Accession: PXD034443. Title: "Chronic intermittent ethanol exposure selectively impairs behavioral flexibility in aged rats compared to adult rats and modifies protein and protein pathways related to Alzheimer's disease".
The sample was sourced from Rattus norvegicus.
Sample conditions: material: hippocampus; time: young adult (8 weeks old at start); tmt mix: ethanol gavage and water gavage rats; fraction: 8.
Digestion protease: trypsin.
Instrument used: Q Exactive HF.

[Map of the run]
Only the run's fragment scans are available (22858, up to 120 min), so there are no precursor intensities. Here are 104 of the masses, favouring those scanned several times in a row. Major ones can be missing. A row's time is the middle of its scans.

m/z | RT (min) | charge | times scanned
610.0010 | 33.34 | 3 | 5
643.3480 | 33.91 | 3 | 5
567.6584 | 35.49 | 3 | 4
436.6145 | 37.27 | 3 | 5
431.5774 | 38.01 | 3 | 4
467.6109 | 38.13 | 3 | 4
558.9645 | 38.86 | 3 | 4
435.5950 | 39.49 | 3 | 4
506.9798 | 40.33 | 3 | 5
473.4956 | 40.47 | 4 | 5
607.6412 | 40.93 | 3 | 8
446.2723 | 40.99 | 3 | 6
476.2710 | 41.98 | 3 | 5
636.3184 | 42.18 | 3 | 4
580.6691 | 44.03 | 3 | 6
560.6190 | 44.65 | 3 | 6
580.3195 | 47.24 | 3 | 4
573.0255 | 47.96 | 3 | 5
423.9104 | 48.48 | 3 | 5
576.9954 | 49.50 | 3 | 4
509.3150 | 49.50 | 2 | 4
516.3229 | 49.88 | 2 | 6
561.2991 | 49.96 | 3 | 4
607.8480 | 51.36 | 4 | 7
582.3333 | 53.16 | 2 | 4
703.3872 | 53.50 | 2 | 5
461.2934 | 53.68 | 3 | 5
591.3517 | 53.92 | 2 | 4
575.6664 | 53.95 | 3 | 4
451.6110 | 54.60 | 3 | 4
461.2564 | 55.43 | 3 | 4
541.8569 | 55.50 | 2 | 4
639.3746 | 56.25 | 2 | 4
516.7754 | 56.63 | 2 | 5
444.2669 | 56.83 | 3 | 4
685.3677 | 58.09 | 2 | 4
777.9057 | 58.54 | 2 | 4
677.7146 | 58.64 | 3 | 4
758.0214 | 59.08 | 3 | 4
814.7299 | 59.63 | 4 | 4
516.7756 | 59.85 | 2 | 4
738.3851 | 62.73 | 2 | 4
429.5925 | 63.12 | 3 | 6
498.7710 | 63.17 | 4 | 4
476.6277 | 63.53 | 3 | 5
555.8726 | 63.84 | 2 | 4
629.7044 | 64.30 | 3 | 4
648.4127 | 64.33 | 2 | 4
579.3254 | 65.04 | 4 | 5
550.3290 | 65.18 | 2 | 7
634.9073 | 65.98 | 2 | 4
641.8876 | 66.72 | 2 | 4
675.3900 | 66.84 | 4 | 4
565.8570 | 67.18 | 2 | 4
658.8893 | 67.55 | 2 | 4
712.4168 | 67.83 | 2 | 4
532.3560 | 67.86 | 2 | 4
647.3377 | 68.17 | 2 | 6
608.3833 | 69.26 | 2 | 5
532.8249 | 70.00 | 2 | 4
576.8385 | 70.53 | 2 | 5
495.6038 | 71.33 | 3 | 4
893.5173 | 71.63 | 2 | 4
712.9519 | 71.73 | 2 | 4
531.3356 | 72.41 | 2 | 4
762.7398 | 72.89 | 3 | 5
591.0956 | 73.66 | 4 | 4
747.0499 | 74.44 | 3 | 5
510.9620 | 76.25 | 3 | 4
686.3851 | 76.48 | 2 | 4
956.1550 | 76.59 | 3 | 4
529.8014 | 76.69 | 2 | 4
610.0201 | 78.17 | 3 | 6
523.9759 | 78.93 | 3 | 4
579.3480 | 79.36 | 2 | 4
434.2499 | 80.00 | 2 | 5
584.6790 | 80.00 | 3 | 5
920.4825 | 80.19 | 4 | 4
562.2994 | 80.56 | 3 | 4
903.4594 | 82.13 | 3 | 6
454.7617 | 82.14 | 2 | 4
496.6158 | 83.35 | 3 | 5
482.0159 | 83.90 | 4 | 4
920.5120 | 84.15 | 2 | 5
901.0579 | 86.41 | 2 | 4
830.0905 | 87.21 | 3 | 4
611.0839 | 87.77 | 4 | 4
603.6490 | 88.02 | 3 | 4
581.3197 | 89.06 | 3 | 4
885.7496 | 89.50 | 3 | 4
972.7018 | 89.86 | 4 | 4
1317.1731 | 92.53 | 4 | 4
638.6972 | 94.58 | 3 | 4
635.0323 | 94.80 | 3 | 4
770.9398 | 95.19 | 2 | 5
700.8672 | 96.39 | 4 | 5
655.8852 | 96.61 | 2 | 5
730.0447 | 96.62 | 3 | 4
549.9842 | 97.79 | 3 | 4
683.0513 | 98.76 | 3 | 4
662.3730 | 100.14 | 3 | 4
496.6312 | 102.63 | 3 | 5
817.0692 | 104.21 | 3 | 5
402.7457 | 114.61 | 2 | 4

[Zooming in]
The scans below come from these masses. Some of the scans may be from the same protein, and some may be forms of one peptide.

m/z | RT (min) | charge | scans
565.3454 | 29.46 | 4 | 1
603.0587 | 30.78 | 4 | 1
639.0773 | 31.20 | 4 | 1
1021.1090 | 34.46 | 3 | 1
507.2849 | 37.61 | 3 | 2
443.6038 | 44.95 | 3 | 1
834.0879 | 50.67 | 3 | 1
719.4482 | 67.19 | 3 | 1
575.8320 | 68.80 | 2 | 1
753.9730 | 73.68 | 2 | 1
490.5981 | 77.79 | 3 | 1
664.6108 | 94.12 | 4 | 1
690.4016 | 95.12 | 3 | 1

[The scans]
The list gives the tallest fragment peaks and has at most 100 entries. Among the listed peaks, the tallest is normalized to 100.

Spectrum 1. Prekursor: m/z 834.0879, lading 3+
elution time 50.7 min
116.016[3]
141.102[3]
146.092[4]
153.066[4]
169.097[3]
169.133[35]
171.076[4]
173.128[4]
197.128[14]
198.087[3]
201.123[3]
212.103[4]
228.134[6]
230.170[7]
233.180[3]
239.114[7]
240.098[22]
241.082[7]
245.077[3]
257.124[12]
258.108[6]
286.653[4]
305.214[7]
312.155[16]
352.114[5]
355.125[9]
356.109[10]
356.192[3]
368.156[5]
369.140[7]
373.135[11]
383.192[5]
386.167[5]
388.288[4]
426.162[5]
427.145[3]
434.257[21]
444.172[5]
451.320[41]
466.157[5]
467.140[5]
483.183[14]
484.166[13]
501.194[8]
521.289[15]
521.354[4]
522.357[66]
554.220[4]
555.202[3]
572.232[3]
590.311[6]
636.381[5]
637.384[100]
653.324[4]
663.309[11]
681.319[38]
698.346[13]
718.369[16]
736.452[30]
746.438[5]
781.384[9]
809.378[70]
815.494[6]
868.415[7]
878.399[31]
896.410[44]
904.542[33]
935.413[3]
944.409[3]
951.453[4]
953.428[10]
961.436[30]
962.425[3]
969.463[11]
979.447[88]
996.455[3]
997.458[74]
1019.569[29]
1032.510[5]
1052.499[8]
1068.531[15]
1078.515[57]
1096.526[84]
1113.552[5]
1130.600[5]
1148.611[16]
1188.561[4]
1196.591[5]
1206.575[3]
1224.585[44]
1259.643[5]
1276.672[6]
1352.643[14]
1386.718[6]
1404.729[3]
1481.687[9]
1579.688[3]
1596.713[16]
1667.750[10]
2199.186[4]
Ions assigned: 141.10 (int AP-CO); 169.10 (int AP); 169.13 (int PV-CO); 173.13 (int TV-CO); 197.13 (int PV); 201.12 (int TV); 228.13 (int VQ); 240.10 (int QE-H2O); 245.08 (int ED); 257.12 (int QQ); 258.11 (int QE); 305.21 (tag ion); 312.16 (int PVD); 355.13 (int QED-H2O); 356.19 (int VQQ); 368.16 (int QQE-H2O); 373.14 (int QED); 383.19 (int DAPV); 386.17 (int QQE); 434.26 (b(1)); 444.17 (int QEDA); 451.32 (y(1)); 501.19 (int QQED); 521.29 (b(2)); 522.36 (y(2)); 637.38 (y(3)); 653.32 (a(3)); 663.31 (b(3)-H2O); 681.32 (b(3)); 736.45 (y(4)); 781.38 (a(4)); 809.38 (b(4)); 815.49 (y(5)-H2O); 868.42 (a(5)); 878.40 (b(5)-H2O); 896.41 (b(5)); 904.54 (y(6)); 969.46 (a(6)); 979.45 (b(6)-H2O); 997.46 (b(6)); 1019.57 (y(7)); 1068.53 (a(7)); 1078.52 (b(7)-H2O); 1096.53 (b(7)); 1130.60 (y(8)-H2O); 1148.61 (y(8)); 1196.59 (a(8)); 1206.58 (b(8)-H2O); 1224.59 (b(8)); 1259.64 (y(9)-NH3); 1276.67 (y(9)); 1352.64 (b(9)); 1386.72 (y(10)-H2O); 1404.73 (y(10)); 1481.69 (b(10)); 1579.69 (b(11)-NH3); 1596.71 (b(11)); 1667.75 (b(12))
Leading candidate: [+304.2071]-ESC[+57.0215]QSTVQQEDAPVDAK[+304.2071] (confidence 99%)
Source protein: RB1-inducible coiled-coil protein 1 (Rb1cc1, D3ZHK4)

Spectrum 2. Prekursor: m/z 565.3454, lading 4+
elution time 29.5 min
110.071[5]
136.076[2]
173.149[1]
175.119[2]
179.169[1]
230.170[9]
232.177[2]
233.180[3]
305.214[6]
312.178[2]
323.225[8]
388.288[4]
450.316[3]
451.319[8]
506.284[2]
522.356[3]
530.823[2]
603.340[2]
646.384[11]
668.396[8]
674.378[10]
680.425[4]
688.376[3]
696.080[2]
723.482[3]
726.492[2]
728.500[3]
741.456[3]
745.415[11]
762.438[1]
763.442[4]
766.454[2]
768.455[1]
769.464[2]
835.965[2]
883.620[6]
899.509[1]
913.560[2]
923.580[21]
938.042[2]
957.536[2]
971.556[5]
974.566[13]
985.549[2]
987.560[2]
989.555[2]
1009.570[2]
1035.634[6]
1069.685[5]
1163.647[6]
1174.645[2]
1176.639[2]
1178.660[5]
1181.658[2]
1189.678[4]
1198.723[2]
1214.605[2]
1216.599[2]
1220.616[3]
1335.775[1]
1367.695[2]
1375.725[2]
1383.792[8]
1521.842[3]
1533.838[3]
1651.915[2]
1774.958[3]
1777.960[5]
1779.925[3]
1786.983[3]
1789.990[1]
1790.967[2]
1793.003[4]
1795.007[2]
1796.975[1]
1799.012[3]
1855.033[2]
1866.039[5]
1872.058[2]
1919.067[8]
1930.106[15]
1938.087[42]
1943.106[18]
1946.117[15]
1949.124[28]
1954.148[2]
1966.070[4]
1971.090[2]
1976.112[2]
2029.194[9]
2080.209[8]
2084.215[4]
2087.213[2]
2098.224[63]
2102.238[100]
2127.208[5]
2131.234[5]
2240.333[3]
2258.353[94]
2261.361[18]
Ions assigned: 110.07 (H immonium); 305.21 (tag ion); 451.32 (y(1)); 530.82 (b(4)(2+)); 668.40 (y(6)(2+)); 688.38 (b(7)(2+)); 883.62 (y(2)); 923.58 (b(3)); 1069.69 (y(4)); 1189.68 (b(5)); 1198.72 (y(5)); 1335.78 (y(6)); 1521.84 (y(8)); 2258.35 (parent)
Leading candidate: [+304.2071]-K[+304.2071]ADHEADK[+304.2071]K[+304.2071] (confidence 90%)
Source protein: Rho-associated protein kinase 2 (Rock2, Q62868)

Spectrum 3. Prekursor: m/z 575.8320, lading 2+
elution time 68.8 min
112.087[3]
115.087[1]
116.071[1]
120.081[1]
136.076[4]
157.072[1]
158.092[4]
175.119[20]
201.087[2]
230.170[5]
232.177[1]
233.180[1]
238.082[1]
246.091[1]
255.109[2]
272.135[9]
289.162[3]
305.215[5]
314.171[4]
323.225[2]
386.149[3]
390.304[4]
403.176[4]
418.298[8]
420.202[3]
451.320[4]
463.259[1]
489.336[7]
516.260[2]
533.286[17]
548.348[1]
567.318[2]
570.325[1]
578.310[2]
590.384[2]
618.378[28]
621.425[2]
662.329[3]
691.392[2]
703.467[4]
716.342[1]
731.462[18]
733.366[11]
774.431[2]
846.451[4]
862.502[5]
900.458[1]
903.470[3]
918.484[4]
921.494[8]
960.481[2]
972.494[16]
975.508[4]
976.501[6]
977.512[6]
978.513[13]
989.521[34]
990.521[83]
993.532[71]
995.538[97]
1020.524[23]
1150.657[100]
Ions assigned: 112.09 (R-NH3 immonium); 158.09 (y(1)-NH3); 175.12 (y(1)); 272.14 (y(2)-NH3); 289.16 (y(2)); 305.22 (tag ion); 314.17 (int AEI); 390.30 (a(1)); 403.18 (y(3)-NH3); 418.30 (b(1)); 420.20 (y(3)); 489.34 (b(2)); 516.26 (y(4)-NH3); 533.29 (y(4)); 567.32 (parent-NH3(2+)); 590.38 (a(3)); 618.38 (b(3)); 662.33 (y(5)); 703.47 (a(4)); 716.34 (y(6)-NH3); 731.46 (b(4)); 733.37 (y(6)); 862.50 (b(5)); 1150.66 (parent)
Leading candidate: [+304.2071]-LAEIMNR (confidence 99%)
Source protein: Rho-associated protein kinase 2 (Rock2, Q62868) (or a close relative)

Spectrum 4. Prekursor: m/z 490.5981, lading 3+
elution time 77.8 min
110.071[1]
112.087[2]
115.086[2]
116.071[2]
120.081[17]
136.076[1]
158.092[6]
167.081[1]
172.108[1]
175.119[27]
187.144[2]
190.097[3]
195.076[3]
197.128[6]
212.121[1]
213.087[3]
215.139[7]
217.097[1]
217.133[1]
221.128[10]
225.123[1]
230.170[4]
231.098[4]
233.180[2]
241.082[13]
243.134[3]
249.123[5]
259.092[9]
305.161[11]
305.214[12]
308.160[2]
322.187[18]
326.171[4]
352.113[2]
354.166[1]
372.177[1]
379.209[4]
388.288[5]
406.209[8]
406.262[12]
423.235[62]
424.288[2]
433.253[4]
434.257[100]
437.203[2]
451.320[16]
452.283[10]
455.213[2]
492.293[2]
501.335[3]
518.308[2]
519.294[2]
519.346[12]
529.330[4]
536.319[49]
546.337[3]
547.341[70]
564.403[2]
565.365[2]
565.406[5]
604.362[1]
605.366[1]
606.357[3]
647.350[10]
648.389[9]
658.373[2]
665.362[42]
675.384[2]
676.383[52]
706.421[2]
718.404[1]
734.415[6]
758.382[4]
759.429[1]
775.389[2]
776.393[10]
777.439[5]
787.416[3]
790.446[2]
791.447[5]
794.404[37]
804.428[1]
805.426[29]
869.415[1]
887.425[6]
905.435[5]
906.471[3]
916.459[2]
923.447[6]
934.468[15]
Ions assigned: 112.09 (R-NH3 immonium); 120.08 (F immonium); 158.09 (y(1)-NH3); 175.12 (y(1)); 187.14 (int IT-CO); 197.13 (int IT-H2O); 212.12 (y(3)(2+)); 215.14 (int IT); 221.13 (int TF-CO); 225.12 (int LE-H2O); 231.10 (int EE-CO); 241.08 (int EE-H2O); 243.13 (int LE); 249.12 (int TF); 259.09 (int EE); 305.16 (y(2)-NH3); 305.21 (tag ion); 322.19 (y(2)); 354.17 (int LEE-H2O); 372.18 (int LEE); 406.21 (y(3)-NH3); 406.26 (a(1)); 423.24 (y(3)); 434.26 (b(1)); 518.31 (y(4)-H2O); 519.29 (y(4)-NH3); 519.35 (a(2)); 529.33 (b(2)-H2O); 536.32 (y(4)); 547.34 (b(2)); 647.35 (y(5)-H2O); 648.39 (a(3)); 658.37 (b(3)-H2O); 665.36 (y(5)); 676.38 (b(3)); 776.39 (y(6)-H2O); 787.42 (b(4)-H2O); 794.40 (y(6)); 805.43 (b(4)); 905.44 (y(7)-H2O); 906.47 (a(5)); 916.46 (b(5)-H2O); 923.45 (y(7)); 934.47 (b(5))
Leading candidate: [+304.2071]-ELEEEITFR (confidence 99%)
Source protein: Rho-associated protein kinase 2 (Rock2, Q62868)

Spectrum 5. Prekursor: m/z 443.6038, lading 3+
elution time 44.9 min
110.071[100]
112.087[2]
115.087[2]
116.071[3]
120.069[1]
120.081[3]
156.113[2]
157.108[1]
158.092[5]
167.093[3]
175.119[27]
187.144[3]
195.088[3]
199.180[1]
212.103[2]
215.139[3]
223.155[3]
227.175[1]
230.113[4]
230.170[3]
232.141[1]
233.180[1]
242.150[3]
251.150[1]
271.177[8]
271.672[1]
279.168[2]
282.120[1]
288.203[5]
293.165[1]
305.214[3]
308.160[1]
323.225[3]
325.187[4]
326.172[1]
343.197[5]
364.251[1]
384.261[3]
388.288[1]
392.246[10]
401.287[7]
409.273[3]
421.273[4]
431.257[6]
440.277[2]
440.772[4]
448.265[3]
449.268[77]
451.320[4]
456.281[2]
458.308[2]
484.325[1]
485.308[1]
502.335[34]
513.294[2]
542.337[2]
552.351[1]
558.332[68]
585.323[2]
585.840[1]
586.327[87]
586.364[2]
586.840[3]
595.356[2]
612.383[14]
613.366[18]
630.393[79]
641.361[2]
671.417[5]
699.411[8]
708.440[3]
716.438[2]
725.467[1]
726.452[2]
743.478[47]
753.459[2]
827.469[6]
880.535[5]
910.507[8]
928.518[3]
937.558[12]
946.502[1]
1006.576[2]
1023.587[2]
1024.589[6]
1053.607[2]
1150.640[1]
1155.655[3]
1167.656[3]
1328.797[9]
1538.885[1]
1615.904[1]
Ions assigned: 110.07 (H immonium); 112.09 (R-NH3 immonium); 157.11 (y(1)-H2O); 158.09 (y(1)-NH3); 167.09 (int GH-CO); 175.12 (y(1)); 187.14 (int TL-CO); 195.09 (int GH); 199.18 (int LL-CO); 212.10 (int QT-H2O); 215.14 (int TL); 223.16 (int HI-CO); 227.18 (int LL); 230.11 (int QT); 242.15 (int IQ); 251.15 (int HI); 271.18 (y(2)-NH3); 288.20 (y(2)); 305.21 (tag ion); 325.19 (int IQT-H2O); 343.20 (int IQT); 364.25 (a(1)); 384.26 (y(3)-NH3); 392.25 (b(1)); 401.29 (y(3)); 421.27 (a(2)); 431.26 (b(2)-H2O); 440.77 (y(7)(2+)); 449.27 (b(2)); 456.28 (int IQTL); 484.33 (y(4)-H2O); 485.31 (y(4)-NH3); 502.34 (y(4)); 558.33 (a(3)); 586.33 (b(3)); 612.38 (y(5)-H2O); 613.37 (y(5)-NH3); 630.39 (y(5)); 671.42 (a(4)); 699.41 (b(4)); 725.47 (y(6)-H2O); 726.45 (y(6)-NH3); 743.48 (y(6)); 827.47 (b(5)); 880.54 (y(7)); 910.51 (b(6)-H2O); 928.52 (b(6)); 937.56 (y(8)); 1023.59 (b(7)-H2O); 1328.80 (parent)
Leading candidate: [+304.2071]-SGHIQTLLR (confidence 99%)
Source protein: Transmembrane emp24 domain-containing protein 5 (Tmed5, Q6AXN3)

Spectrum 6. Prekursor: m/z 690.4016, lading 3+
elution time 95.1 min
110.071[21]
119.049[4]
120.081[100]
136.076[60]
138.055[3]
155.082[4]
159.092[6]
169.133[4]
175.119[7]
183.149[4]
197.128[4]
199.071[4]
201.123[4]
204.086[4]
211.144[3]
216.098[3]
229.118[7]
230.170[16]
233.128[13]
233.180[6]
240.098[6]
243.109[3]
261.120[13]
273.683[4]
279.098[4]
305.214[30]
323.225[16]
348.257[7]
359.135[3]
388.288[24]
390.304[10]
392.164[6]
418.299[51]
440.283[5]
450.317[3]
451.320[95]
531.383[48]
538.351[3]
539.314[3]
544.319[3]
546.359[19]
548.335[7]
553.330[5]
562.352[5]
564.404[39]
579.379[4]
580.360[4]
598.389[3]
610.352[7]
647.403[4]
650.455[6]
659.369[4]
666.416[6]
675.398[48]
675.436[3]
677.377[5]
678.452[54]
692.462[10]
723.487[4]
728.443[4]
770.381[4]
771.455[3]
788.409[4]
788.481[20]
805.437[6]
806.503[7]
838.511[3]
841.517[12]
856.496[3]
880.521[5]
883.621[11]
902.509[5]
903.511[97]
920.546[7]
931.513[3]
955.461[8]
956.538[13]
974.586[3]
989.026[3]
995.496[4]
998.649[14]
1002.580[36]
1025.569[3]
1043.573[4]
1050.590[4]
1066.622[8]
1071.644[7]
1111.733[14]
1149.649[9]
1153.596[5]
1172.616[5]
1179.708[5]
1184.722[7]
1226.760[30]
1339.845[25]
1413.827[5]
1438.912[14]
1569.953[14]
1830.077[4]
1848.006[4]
Ions assigned: 120.08 (F immonium); 201.12 (int ID-CO); 229.12 (int ID); 243.11 (int NQ); 305.21 (tag ion); 390.30 (a(1)); 418.30 (b(1)); 451.32 (y(1)); 546.36 (b(2)); 564.40 (y(2)); 647.40 (a(3)); 675.40 (b(3)); 675.44 (y(3)-NH3); 692.46 (y(3)); 771.46 (b(4)-NH3); 788.48 (b(4)); 806.50 (y(4)); 903.51 (b(5)); 920.55 (y(5)); 974.59 (a(6)); 1002.58 (b(6)); 1050.59 (y(6)-NH3); 1149.65 (b(7))
Leading candidate: [+304.2071]-LQEIDVFNNQLK[+304.2071] (confidence 99%)
Source protein: Intersectin-1 (Itsn1, Q9WVE9)

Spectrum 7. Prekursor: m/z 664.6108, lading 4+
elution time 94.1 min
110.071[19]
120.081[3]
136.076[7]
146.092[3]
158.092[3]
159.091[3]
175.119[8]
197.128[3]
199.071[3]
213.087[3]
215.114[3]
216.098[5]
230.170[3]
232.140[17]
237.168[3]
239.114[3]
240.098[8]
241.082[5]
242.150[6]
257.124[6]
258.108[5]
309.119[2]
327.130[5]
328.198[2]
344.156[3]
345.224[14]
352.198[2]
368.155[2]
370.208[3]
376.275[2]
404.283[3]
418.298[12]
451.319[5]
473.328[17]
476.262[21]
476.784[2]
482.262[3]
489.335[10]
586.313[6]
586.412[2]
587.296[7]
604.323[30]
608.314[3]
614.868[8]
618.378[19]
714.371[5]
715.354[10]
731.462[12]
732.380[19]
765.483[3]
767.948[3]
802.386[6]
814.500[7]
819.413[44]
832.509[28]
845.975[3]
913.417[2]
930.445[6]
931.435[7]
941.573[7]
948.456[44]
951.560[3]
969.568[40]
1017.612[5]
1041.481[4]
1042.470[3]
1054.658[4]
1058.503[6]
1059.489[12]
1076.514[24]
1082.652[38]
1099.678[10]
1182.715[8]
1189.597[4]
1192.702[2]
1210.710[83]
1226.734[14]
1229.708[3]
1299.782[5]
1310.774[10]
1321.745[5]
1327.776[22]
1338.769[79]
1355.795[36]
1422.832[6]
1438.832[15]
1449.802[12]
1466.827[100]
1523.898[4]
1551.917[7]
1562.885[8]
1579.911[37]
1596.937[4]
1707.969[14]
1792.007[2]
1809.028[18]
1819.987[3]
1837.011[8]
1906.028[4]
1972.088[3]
Ions assigned: 110.07 (H immonium); 158.09 (y(1)-NH3); 175.12 (y(1)); 215.11 (y(2)-NH3); 216.10 (int SQ); 232.14 (y(2)); 239.11 (int TH); 240.10 (int QE-H2O); 242.15 (int LQ); 257.12 (int QQ); 258.11 (int QE); 328.20 (y(3)-NH3); 344.16 (int SQQ); 345.22 (y(3)); 352.20 (int ITH); 370.21 (int LQQ); 418.30 (b(1)); 476.26 (y(4)); 489.34 (b(2)); 587.30 (y(5)-NH3); 604.32 (y(5)); 618.38 (b(3)); 715.35 (y(6)-NH3); 731.46 (b(4)); 732.38 (y(6)); 802.39 (y(7)-NH3); 814.50 (b(5)-H2O); 819.41 (y(7)); 832.51 (b(5)); 845.98 (b(12)-NH3(2+)); 930.45 (y(8)-H2O); 931.44 (y(8)-NH3); 941.57 (a(6)); 948.46 (y(8)); 951.56 (b(6)-H2O); 969.57 (b(6)); 1054.66 (a(7)); 1058.50 (y(9)-H2O); 1059.49 (y(9)-NH3); 1076.51 (y(9)); 1082.65 (b(7)); 1182.72 (a(8)); 1189.60 (y(10)); 1192.70 (b(8)-H2O); 1210.71 (b(8)); 1310.77 (a(9)); 1321.75 (b(9)-NH3); 1338.77 (b(9)); 1438.83 (a(10)); 1449.80 (b(10)-NH3); 1466.83 (b(10)); 1551.92 (a(11)); 1562.89 (b(11)-NH3); 1579.91 (b(11)); 1707.97 (b(12)); 1809.03 (a(13)); 1819.99 (b(13)-NH3); 1837.01 (b(13)); 1906.03 (b(14)-H2O)
Leading candidate: [+304.2071]-IAEITHLQQQLQESQQMLGR (confidence 99%)
Source protein: Intersectin-1 (Itsn1, Q9WVE9)

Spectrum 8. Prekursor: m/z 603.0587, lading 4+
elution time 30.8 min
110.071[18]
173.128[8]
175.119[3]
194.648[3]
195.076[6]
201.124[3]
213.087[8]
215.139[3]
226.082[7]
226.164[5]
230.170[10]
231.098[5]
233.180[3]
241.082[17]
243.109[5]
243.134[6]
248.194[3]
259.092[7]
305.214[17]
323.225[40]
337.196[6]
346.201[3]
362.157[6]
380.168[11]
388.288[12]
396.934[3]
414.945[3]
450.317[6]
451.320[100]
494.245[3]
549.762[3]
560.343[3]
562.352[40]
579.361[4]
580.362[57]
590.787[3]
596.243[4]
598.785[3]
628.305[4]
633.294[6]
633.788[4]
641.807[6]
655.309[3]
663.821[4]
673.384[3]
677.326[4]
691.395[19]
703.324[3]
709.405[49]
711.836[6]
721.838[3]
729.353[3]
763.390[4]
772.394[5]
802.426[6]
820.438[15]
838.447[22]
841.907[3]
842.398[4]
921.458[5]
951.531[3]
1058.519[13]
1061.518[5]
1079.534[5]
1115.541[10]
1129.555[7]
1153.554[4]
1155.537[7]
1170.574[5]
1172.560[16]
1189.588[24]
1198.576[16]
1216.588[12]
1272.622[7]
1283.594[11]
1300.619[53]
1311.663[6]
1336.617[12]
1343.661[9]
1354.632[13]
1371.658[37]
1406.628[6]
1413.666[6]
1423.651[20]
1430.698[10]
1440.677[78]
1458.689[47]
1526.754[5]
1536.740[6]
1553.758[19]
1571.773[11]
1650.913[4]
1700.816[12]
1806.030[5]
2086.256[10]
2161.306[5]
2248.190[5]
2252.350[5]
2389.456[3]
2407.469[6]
Ions assigned: 110.07 (H immonium); 173.13 (int SL-CO); 201.12 (int SL); 215.14 (int LE-CO); 226.16 (y(1)(2+)); 231.10 (int EE-CO); 241.08 (int EE-H2O); 243.13 (int LE); 259.09 (int EE); 305.21 (tag ion); 346.20 (y(3)-H2O(2+)); 451.32 (y(1)); 494.25 (b(6)(2+)); 549.76 (b(7)-NH3(2+)); 562.35 (y(2)-H2O); 580.36 (y(2)); 641.81 (b(9)-H2O(2+)); 677.33 (b(10)-H2O(2+)); 691.40 (y(3)-H2O); 709.41 (y(3)); 820.44 (y(4)-H2O); 838.45 (y(4)); 841.91 (b(13)-H2O(2+)); 842.40 (b(13)-NH3(2+)); 951.53 (y(5)); 1115.54 (b(7)); 1155.54 (b(8)-NH3); 1172.56 (b(8)); 1272.62 (a(9)); 1283.59 (b(9)-NH3); 1300.62 (b(9)); 1343.66 (a(10)); 1354.63 (b(10)-NH3); 1371.66 (b(10)); 1430.70 (a(11)); 1440.68 (b(11)-H2O); 1458.69 (b(11)); 1553.76 (b(12)-H2O); 1571.77 (b(12)); 1700.82 (b(13))
Leading candidate: [+304.2071]-NQHTDSQGQASLEEEK[+304.2071] (confidence 99%)
Source protein: Zinc finger FYVE-type containing 19 (Zfyve19, A0A8I6GL48)

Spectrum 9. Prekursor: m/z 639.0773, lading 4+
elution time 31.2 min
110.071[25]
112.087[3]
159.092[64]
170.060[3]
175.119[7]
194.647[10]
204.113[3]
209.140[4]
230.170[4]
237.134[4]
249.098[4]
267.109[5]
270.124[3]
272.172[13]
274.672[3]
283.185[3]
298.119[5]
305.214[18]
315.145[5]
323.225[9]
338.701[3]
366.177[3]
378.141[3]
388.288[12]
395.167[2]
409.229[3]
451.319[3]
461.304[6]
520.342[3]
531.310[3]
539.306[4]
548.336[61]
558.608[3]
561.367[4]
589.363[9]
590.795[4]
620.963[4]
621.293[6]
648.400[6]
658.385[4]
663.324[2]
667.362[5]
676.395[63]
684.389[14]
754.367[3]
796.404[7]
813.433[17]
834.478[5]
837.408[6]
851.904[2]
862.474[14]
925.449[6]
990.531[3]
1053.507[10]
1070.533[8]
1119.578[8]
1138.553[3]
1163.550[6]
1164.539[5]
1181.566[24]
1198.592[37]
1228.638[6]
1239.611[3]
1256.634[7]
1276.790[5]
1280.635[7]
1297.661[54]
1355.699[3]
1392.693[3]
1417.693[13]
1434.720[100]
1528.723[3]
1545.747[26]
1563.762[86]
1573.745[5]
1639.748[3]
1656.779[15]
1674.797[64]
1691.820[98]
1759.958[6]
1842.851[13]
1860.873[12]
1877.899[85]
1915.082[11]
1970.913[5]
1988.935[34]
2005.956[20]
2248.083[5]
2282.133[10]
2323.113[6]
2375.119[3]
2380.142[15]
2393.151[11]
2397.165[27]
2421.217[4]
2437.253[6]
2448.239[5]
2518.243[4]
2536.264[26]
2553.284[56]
Ions assigned: 110.07 (H immonium); 112.09 (R-NH3 immonium); 159.09 (W immonium); 175.12 (y(1)); 209.14 (int HV-CO); 237.13 (int HV); 249.10 (int EH-H2O); 267.11 (int EH); 272.17 (y(2)); 274.67 (b(2)(2+)); 305.21 (tag ion); 315.15 (int QW); 338.70 (b(3)(2+)); 366.18 (int EHV); 395.17 (int QEH); 520.34 (a(2)); 531.31 (b(2)-NH3); 539.31 (y(4)-NH3); 548.34 (b(2)); 561.37 (int K[+304.2071]Q); 590.80 (y(9)-H2O(2+)); 648.40 (a(3)); 658.39 (b(3)-H2O); 667.36 (y(5)-NH3); 676.40 (b(3)); 684.39 (y(5)); 796.40 (y(6)-NH3); 813.43 (y(6)); 834.48 (a(4)); 837.41 (y(13)-H2O(2+)); 862.47 (b(4)); 925.45 (y(7)-NH3); 990.53 (b(5)); 1053.51 (y(8)-NH3); 1070.53 (y(8)); 1119.58 (b(6)); 1181.57 (y(9)-NH3); 1198.59 (y(9)); 1228.64 (a(7)); 1239.61 (b(7)-NH3); 1256.63 (b(7)); 1280.64 (y(10)-NH3); 1297.66 (y(10)); 1355.70 (b(8)); 1417.69 (y(11)-NH3); 1434.72 (y(11)); 1545.75 (y(12)-H2O); 1563.76 (y(12)); 1674.80 (y(13)-NH3); 1691.82 (y(13)); 1860.87 (y(14)-NH3); 1877.90 (y(14)); 1988.94 (y(15)-NH3); 2005.96 (y(15)); 2282.13 (b(15)); 2421.22 (y(16)-NH3); 2553.28 (parent)
Leading candidate: DK[+304.2071]QWQEHVQQEEQQRPR (confidence 98%)
Source protein: Intersectin-1 (Itsn1, Q9WVE9)

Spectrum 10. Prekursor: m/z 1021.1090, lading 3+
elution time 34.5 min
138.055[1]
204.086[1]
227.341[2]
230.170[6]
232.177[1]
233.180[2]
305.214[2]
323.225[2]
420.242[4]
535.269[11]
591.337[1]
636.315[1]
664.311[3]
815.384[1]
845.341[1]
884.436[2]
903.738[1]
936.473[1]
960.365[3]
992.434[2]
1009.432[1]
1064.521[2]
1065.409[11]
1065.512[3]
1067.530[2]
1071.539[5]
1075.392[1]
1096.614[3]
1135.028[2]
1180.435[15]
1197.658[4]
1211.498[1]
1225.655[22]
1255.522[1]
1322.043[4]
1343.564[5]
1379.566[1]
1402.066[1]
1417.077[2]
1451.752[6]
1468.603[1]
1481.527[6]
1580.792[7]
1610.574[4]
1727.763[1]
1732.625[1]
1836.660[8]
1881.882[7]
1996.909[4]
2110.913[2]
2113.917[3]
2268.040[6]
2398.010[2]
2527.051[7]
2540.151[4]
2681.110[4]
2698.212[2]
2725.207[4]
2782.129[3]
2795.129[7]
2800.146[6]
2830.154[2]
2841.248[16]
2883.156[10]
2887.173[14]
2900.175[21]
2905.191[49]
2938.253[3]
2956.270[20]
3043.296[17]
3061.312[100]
Ions assigned: 305.21 (tag ion); 420.24 (b(1)); 535.27 (b(2)); 636.32 (a(3)); 664.31 (b(3)); 1065.41 (y(10)); 1096.61 (b(4)); 1180.44 (y(11)); 1197.66 (a(5)); 1225.66 (b(5)); 1255.52 (y(20)-NH3(2+)); 1451.75 (b(7)); 1481.53 (y(14)); 1580.79 (b(8)); 1610.57 (y(15)); 1836.66 (y(17)); 1881.88 (b(11)); 1996.91 (b(12)); 2268.04 (b(14)); 2398.01 (y(19)); 2527.05 (y(20)); 2540.15 (b(17)); 2841.25 (b(20)); 2938.25 (b(21)-H2O); 2956.27 (b(21)); 3061.31 (parent)
Leading candidate: [+304.2071]-DDEK[+304.2071]EPEEGEDDRDSANGEDDS (confidence 99%)
Source protein: Heterogeneous nuclear ribonucleoprotein C (Hnrnpc, G3V9R8)

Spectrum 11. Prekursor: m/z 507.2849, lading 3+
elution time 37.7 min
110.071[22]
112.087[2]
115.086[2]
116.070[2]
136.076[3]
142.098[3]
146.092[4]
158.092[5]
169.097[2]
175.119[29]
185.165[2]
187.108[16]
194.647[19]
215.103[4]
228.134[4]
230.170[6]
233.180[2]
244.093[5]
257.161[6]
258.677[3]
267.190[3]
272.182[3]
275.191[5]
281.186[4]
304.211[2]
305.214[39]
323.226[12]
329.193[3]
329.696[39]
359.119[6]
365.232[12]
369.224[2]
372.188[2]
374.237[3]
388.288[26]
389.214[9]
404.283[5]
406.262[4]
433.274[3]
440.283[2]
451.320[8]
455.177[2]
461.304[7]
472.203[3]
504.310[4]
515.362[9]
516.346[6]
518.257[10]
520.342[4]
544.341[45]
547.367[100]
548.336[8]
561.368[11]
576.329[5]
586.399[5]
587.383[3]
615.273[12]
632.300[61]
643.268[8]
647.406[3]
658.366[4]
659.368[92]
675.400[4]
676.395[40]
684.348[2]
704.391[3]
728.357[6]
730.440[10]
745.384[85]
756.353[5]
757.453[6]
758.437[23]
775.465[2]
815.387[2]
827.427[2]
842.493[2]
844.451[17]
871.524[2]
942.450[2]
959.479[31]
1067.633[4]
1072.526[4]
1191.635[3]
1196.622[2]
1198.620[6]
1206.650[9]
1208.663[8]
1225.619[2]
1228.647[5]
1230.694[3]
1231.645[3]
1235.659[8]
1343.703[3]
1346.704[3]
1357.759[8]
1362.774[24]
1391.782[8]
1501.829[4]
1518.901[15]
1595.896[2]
Ions assigned: 112.09 (R-NH3 immonium); 158.09 (y(1)-NH3); 175.12 (y(1)); 187.11 (int DV-CO); 215.10 (int DV); 228.13 (int LN); 244.09 (int NE); 257.16 (y(2)-NH3); 272.18 (b(2)-H2O(2+)); 281.19 (b(2)(2+)); 305.21 (tag ion); 329.70 (b(3)-H2O(2+)); 359.12 (int NED); 372.19 (y(3)-NH3); 389.21 (y(3)); 472.20 (int LNED); 518.26 (y(4)); 520.34 (int K[+304.2071]D-CO); 544.34 (b(2)-NH3); 548.34 (int K[+304.2071]D); 561.37 (b(2)); 615.27 (y(5)-NH3); 632.30 (y(5)); 647.41 (int K[+304.2071]DV); 659.37 (b(3)-NH3); 676.40 (b(3)); 728.36 (y(6)-NH3); 745.38 (y(6)); 757.45 (b(4)-H2O); 758.44 (b(4)-NH3); 775.47 (b(4)); 827.43 (y(7)-NH3); 844.45 (y(7)); 871.52 (b(5)-NH3); 942.45 (y(8)-NH3); 959.48 (y(8)); 1228.65 (b(8)-H2O); 1391.78 (y(9))
Leading candidate: QK[+304.2071]DVLNEDVR (confidence 99%)
Source protein: Rho-associated protein kinase 2 (Rock2, Q62868)

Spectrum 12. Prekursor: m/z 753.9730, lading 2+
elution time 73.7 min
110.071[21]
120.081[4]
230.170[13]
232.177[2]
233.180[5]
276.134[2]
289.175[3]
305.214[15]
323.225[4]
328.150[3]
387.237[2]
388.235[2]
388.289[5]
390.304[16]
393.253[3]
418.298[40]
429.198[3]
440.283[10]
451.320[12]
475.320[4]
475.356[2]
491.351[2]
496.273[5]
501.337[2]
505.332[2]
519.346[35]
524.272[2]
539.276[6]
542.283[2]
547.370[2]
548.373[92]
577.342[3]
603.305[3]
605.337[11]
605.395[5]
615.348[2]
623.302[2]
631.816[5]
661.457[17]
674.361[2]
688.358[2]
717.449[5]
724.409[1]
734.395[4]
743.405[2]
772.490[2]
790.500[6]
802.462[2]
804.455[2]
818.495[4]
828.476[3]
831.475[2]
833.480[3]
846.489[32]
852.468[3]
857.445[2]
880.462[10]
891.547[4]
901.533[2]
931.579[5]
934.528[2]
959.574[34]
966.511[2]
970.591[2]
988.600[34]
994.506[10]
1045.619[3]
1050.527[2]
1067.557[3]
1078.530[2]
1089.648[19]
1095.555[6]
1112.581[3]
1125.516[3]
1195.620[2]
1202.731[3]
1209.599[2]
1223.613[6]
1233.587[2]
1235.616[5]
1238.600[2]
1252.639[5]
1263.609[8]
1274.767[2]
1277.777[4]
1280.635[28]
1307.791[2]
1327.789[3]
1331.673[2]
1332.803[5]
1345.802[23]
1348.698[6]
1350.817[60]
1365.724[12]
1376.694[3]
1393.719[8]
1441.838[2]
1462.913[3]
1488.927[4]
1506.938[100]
Ions assigned: 305.21 (tag ion); 328.15 (int PTE); 387.24 (y(4)-NH3(2+)); 390.30 (a(1)); 418.30 (b(1)); 429.20 (int TPTE); 451.32 (y(1)); 491.35 (a(2)); 501.34 (b(2)-H2O); 519.35 (b(2)); 548.37 (y(2)); 661.46 (y(3)); 717.45 (b(4)); 772.49 (y(4)-H2O); 790.50 (y(4)); 818.50 (a(5)); 828.48 (b(5)-H2O); 846.49 (b(5)); 891.55 (y(5)); 931.58 (a(6)); 959.57 (b(6)); 970.59 (y(6)-H2O); 988.60 (y(6)); 1089.65 (y(7)); 1506.94 (parent)
Leading candidate: [+304.2071]-ITPTELPK[+304.2071] (confidence 99%)
Source protein: Intersectin-1 (Itsn1, Q9WVE9)

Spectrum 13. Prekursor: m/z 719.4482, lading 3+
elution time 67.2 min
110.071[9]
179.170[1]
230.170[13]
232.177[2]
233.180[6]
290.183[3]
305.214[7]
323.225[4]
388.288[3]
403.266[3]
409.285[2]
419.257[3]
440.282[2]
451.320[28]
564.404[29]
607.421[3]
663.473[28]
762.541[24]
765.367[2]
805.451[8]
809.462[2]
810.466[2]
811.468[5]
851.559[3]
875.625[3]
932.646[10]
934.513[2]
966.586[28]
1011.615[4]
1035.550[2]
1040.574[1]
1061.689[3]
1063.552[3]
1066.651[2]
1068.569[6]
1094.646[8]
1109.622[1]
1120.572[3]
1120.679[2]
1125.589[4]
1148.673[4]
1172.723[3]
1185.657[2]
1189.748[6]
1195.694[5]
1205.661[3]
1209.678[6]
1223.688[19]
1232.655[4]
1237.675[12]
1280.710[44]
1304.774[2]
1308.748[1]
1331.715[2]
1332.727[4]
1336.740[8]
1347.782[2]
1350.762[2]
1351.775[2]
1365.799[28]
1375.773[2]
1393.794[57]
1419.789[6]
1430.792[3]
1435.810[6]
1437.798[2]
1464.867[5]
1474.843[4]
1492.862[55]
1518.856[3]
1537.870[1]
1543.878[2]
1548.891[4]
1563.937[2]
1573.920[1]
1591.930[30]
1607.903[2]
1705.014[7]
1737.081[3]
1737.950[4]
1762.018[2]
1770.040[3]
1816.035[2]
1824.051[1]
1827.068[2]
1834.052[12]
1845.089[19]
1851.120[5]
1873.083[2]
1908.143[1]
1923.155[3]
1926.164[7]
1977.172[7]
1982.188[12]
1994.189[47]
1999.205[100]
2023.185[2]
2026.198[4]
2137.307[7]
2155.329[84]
Ions assigned: 305.21 (tag ion); 419.26 (b(1)); 451.32 (y(1)); 564.40 (y(2)); 663.47 (y(3)); 762.54 (y(4)); 851.56 (b(2)); 875.63 (y(5)); 932.65 (y(6)); 966.59 (b(3)); 1061.69 (y(7)); 1066.65 (a(4)); 1094.65 (b(4)); 1172.72 (y(8)-NH3); 1189.75 (y(8)); 1195.69 (a(5)); 1223.69 (b(5)); 1280.71 (b(6)); 1304.77 (y(9)); 1365.80 (a(7)); 1375.77 (b(7)-H2O); 1393.79 (b(7)); 1464.87 (a(8)); 1474.84 (b(8)-H2O); 1492.86 (b(8)); 1563.94 (a(9)); 1573.92 (b(9)-H2O); 1591.93 (b(9)); 1705.01 (b(10)); 1737.08 (y(10)); 2155.33 (parent)
Leading candidate: [+304.2071]-NK[+304.2071]DQEGIVVLK[+304.2071] isolated at M+1 (confidence 99%)
Source protein: Intersectin-1 (Itsn1, Q9WVE9)

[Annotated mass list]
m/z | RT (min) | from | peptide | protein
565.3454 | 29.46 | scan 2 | [+304.2071]-K[+304.2071]ADHEADK[+304.2071]K[+304.2071] | Rock2
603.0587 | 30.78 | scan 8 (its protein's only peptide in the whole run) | [+304.2071]-NQHTDSQGQASLEEEK[+304.2071] | Zfyve19 (rests on one peptide)
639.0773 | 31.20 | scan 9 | DK[+304.2071]QWQEHVQQEEQQRPR | Itsn1
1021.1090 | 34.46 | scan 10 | [+304.2071]-DDEK[+304.2071]EPEEGEDDRDSANGEDDS | Hnrnpc
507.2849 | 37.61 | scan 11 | QK[+304.2071]DVLNEDVR | Rock2
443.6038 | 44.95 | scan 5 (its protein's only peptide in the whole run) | [+304.2071]-SGHIQTLLR | Tmed5 (rests on one peptide)
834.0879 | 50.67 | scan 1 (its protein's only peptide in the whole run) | [+304.2071]-ESC[+57.0215]QSTVQQEDAPVDAK[+304.2071] | Rb1cc1 (rests on one peptide)
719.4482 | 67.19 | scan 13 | [+304.2071]-NK[+304.2071]DQEGIVVLK[+304.2071] isolated at M+1 | Itsn1
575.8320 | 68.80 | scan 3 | [+304.2071]-LAEIMNR | Rock2 (or a close relative)
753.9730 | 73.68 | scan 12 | [+304.2071]-ITPTELPK[+304.2071] | Itsn1
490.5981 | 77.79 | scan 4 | [+304.2071]-ELEEEITFR | Rock2
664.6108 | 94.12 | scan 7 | [+304.2071]-IAEITHLQQQLQESQQMLGR | Itsn1
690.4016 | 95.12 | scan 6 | [+304.2071]-LQEIDVFNNQLK[+304.2071] | Itsn1

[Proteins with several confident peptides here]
- Scans 2, 3, 4 and 11: 4 peptides of Rho-associated protein kinase 2 (Rock2, Q62868). These scans cover residues 483-491, 518-526, 781-790 and 1038-1044 of its 1388 residues. 1 of the peptides could also come from a close relative.
- Scans 6, 7, 9, 12 and 13: 5 peptides of Intersectin-1 (Itsn1, Q9WVE9). These scans cover residues 461-471, 520-539, 596-607, 656-672 and 1135-1142 of its 1713 residues.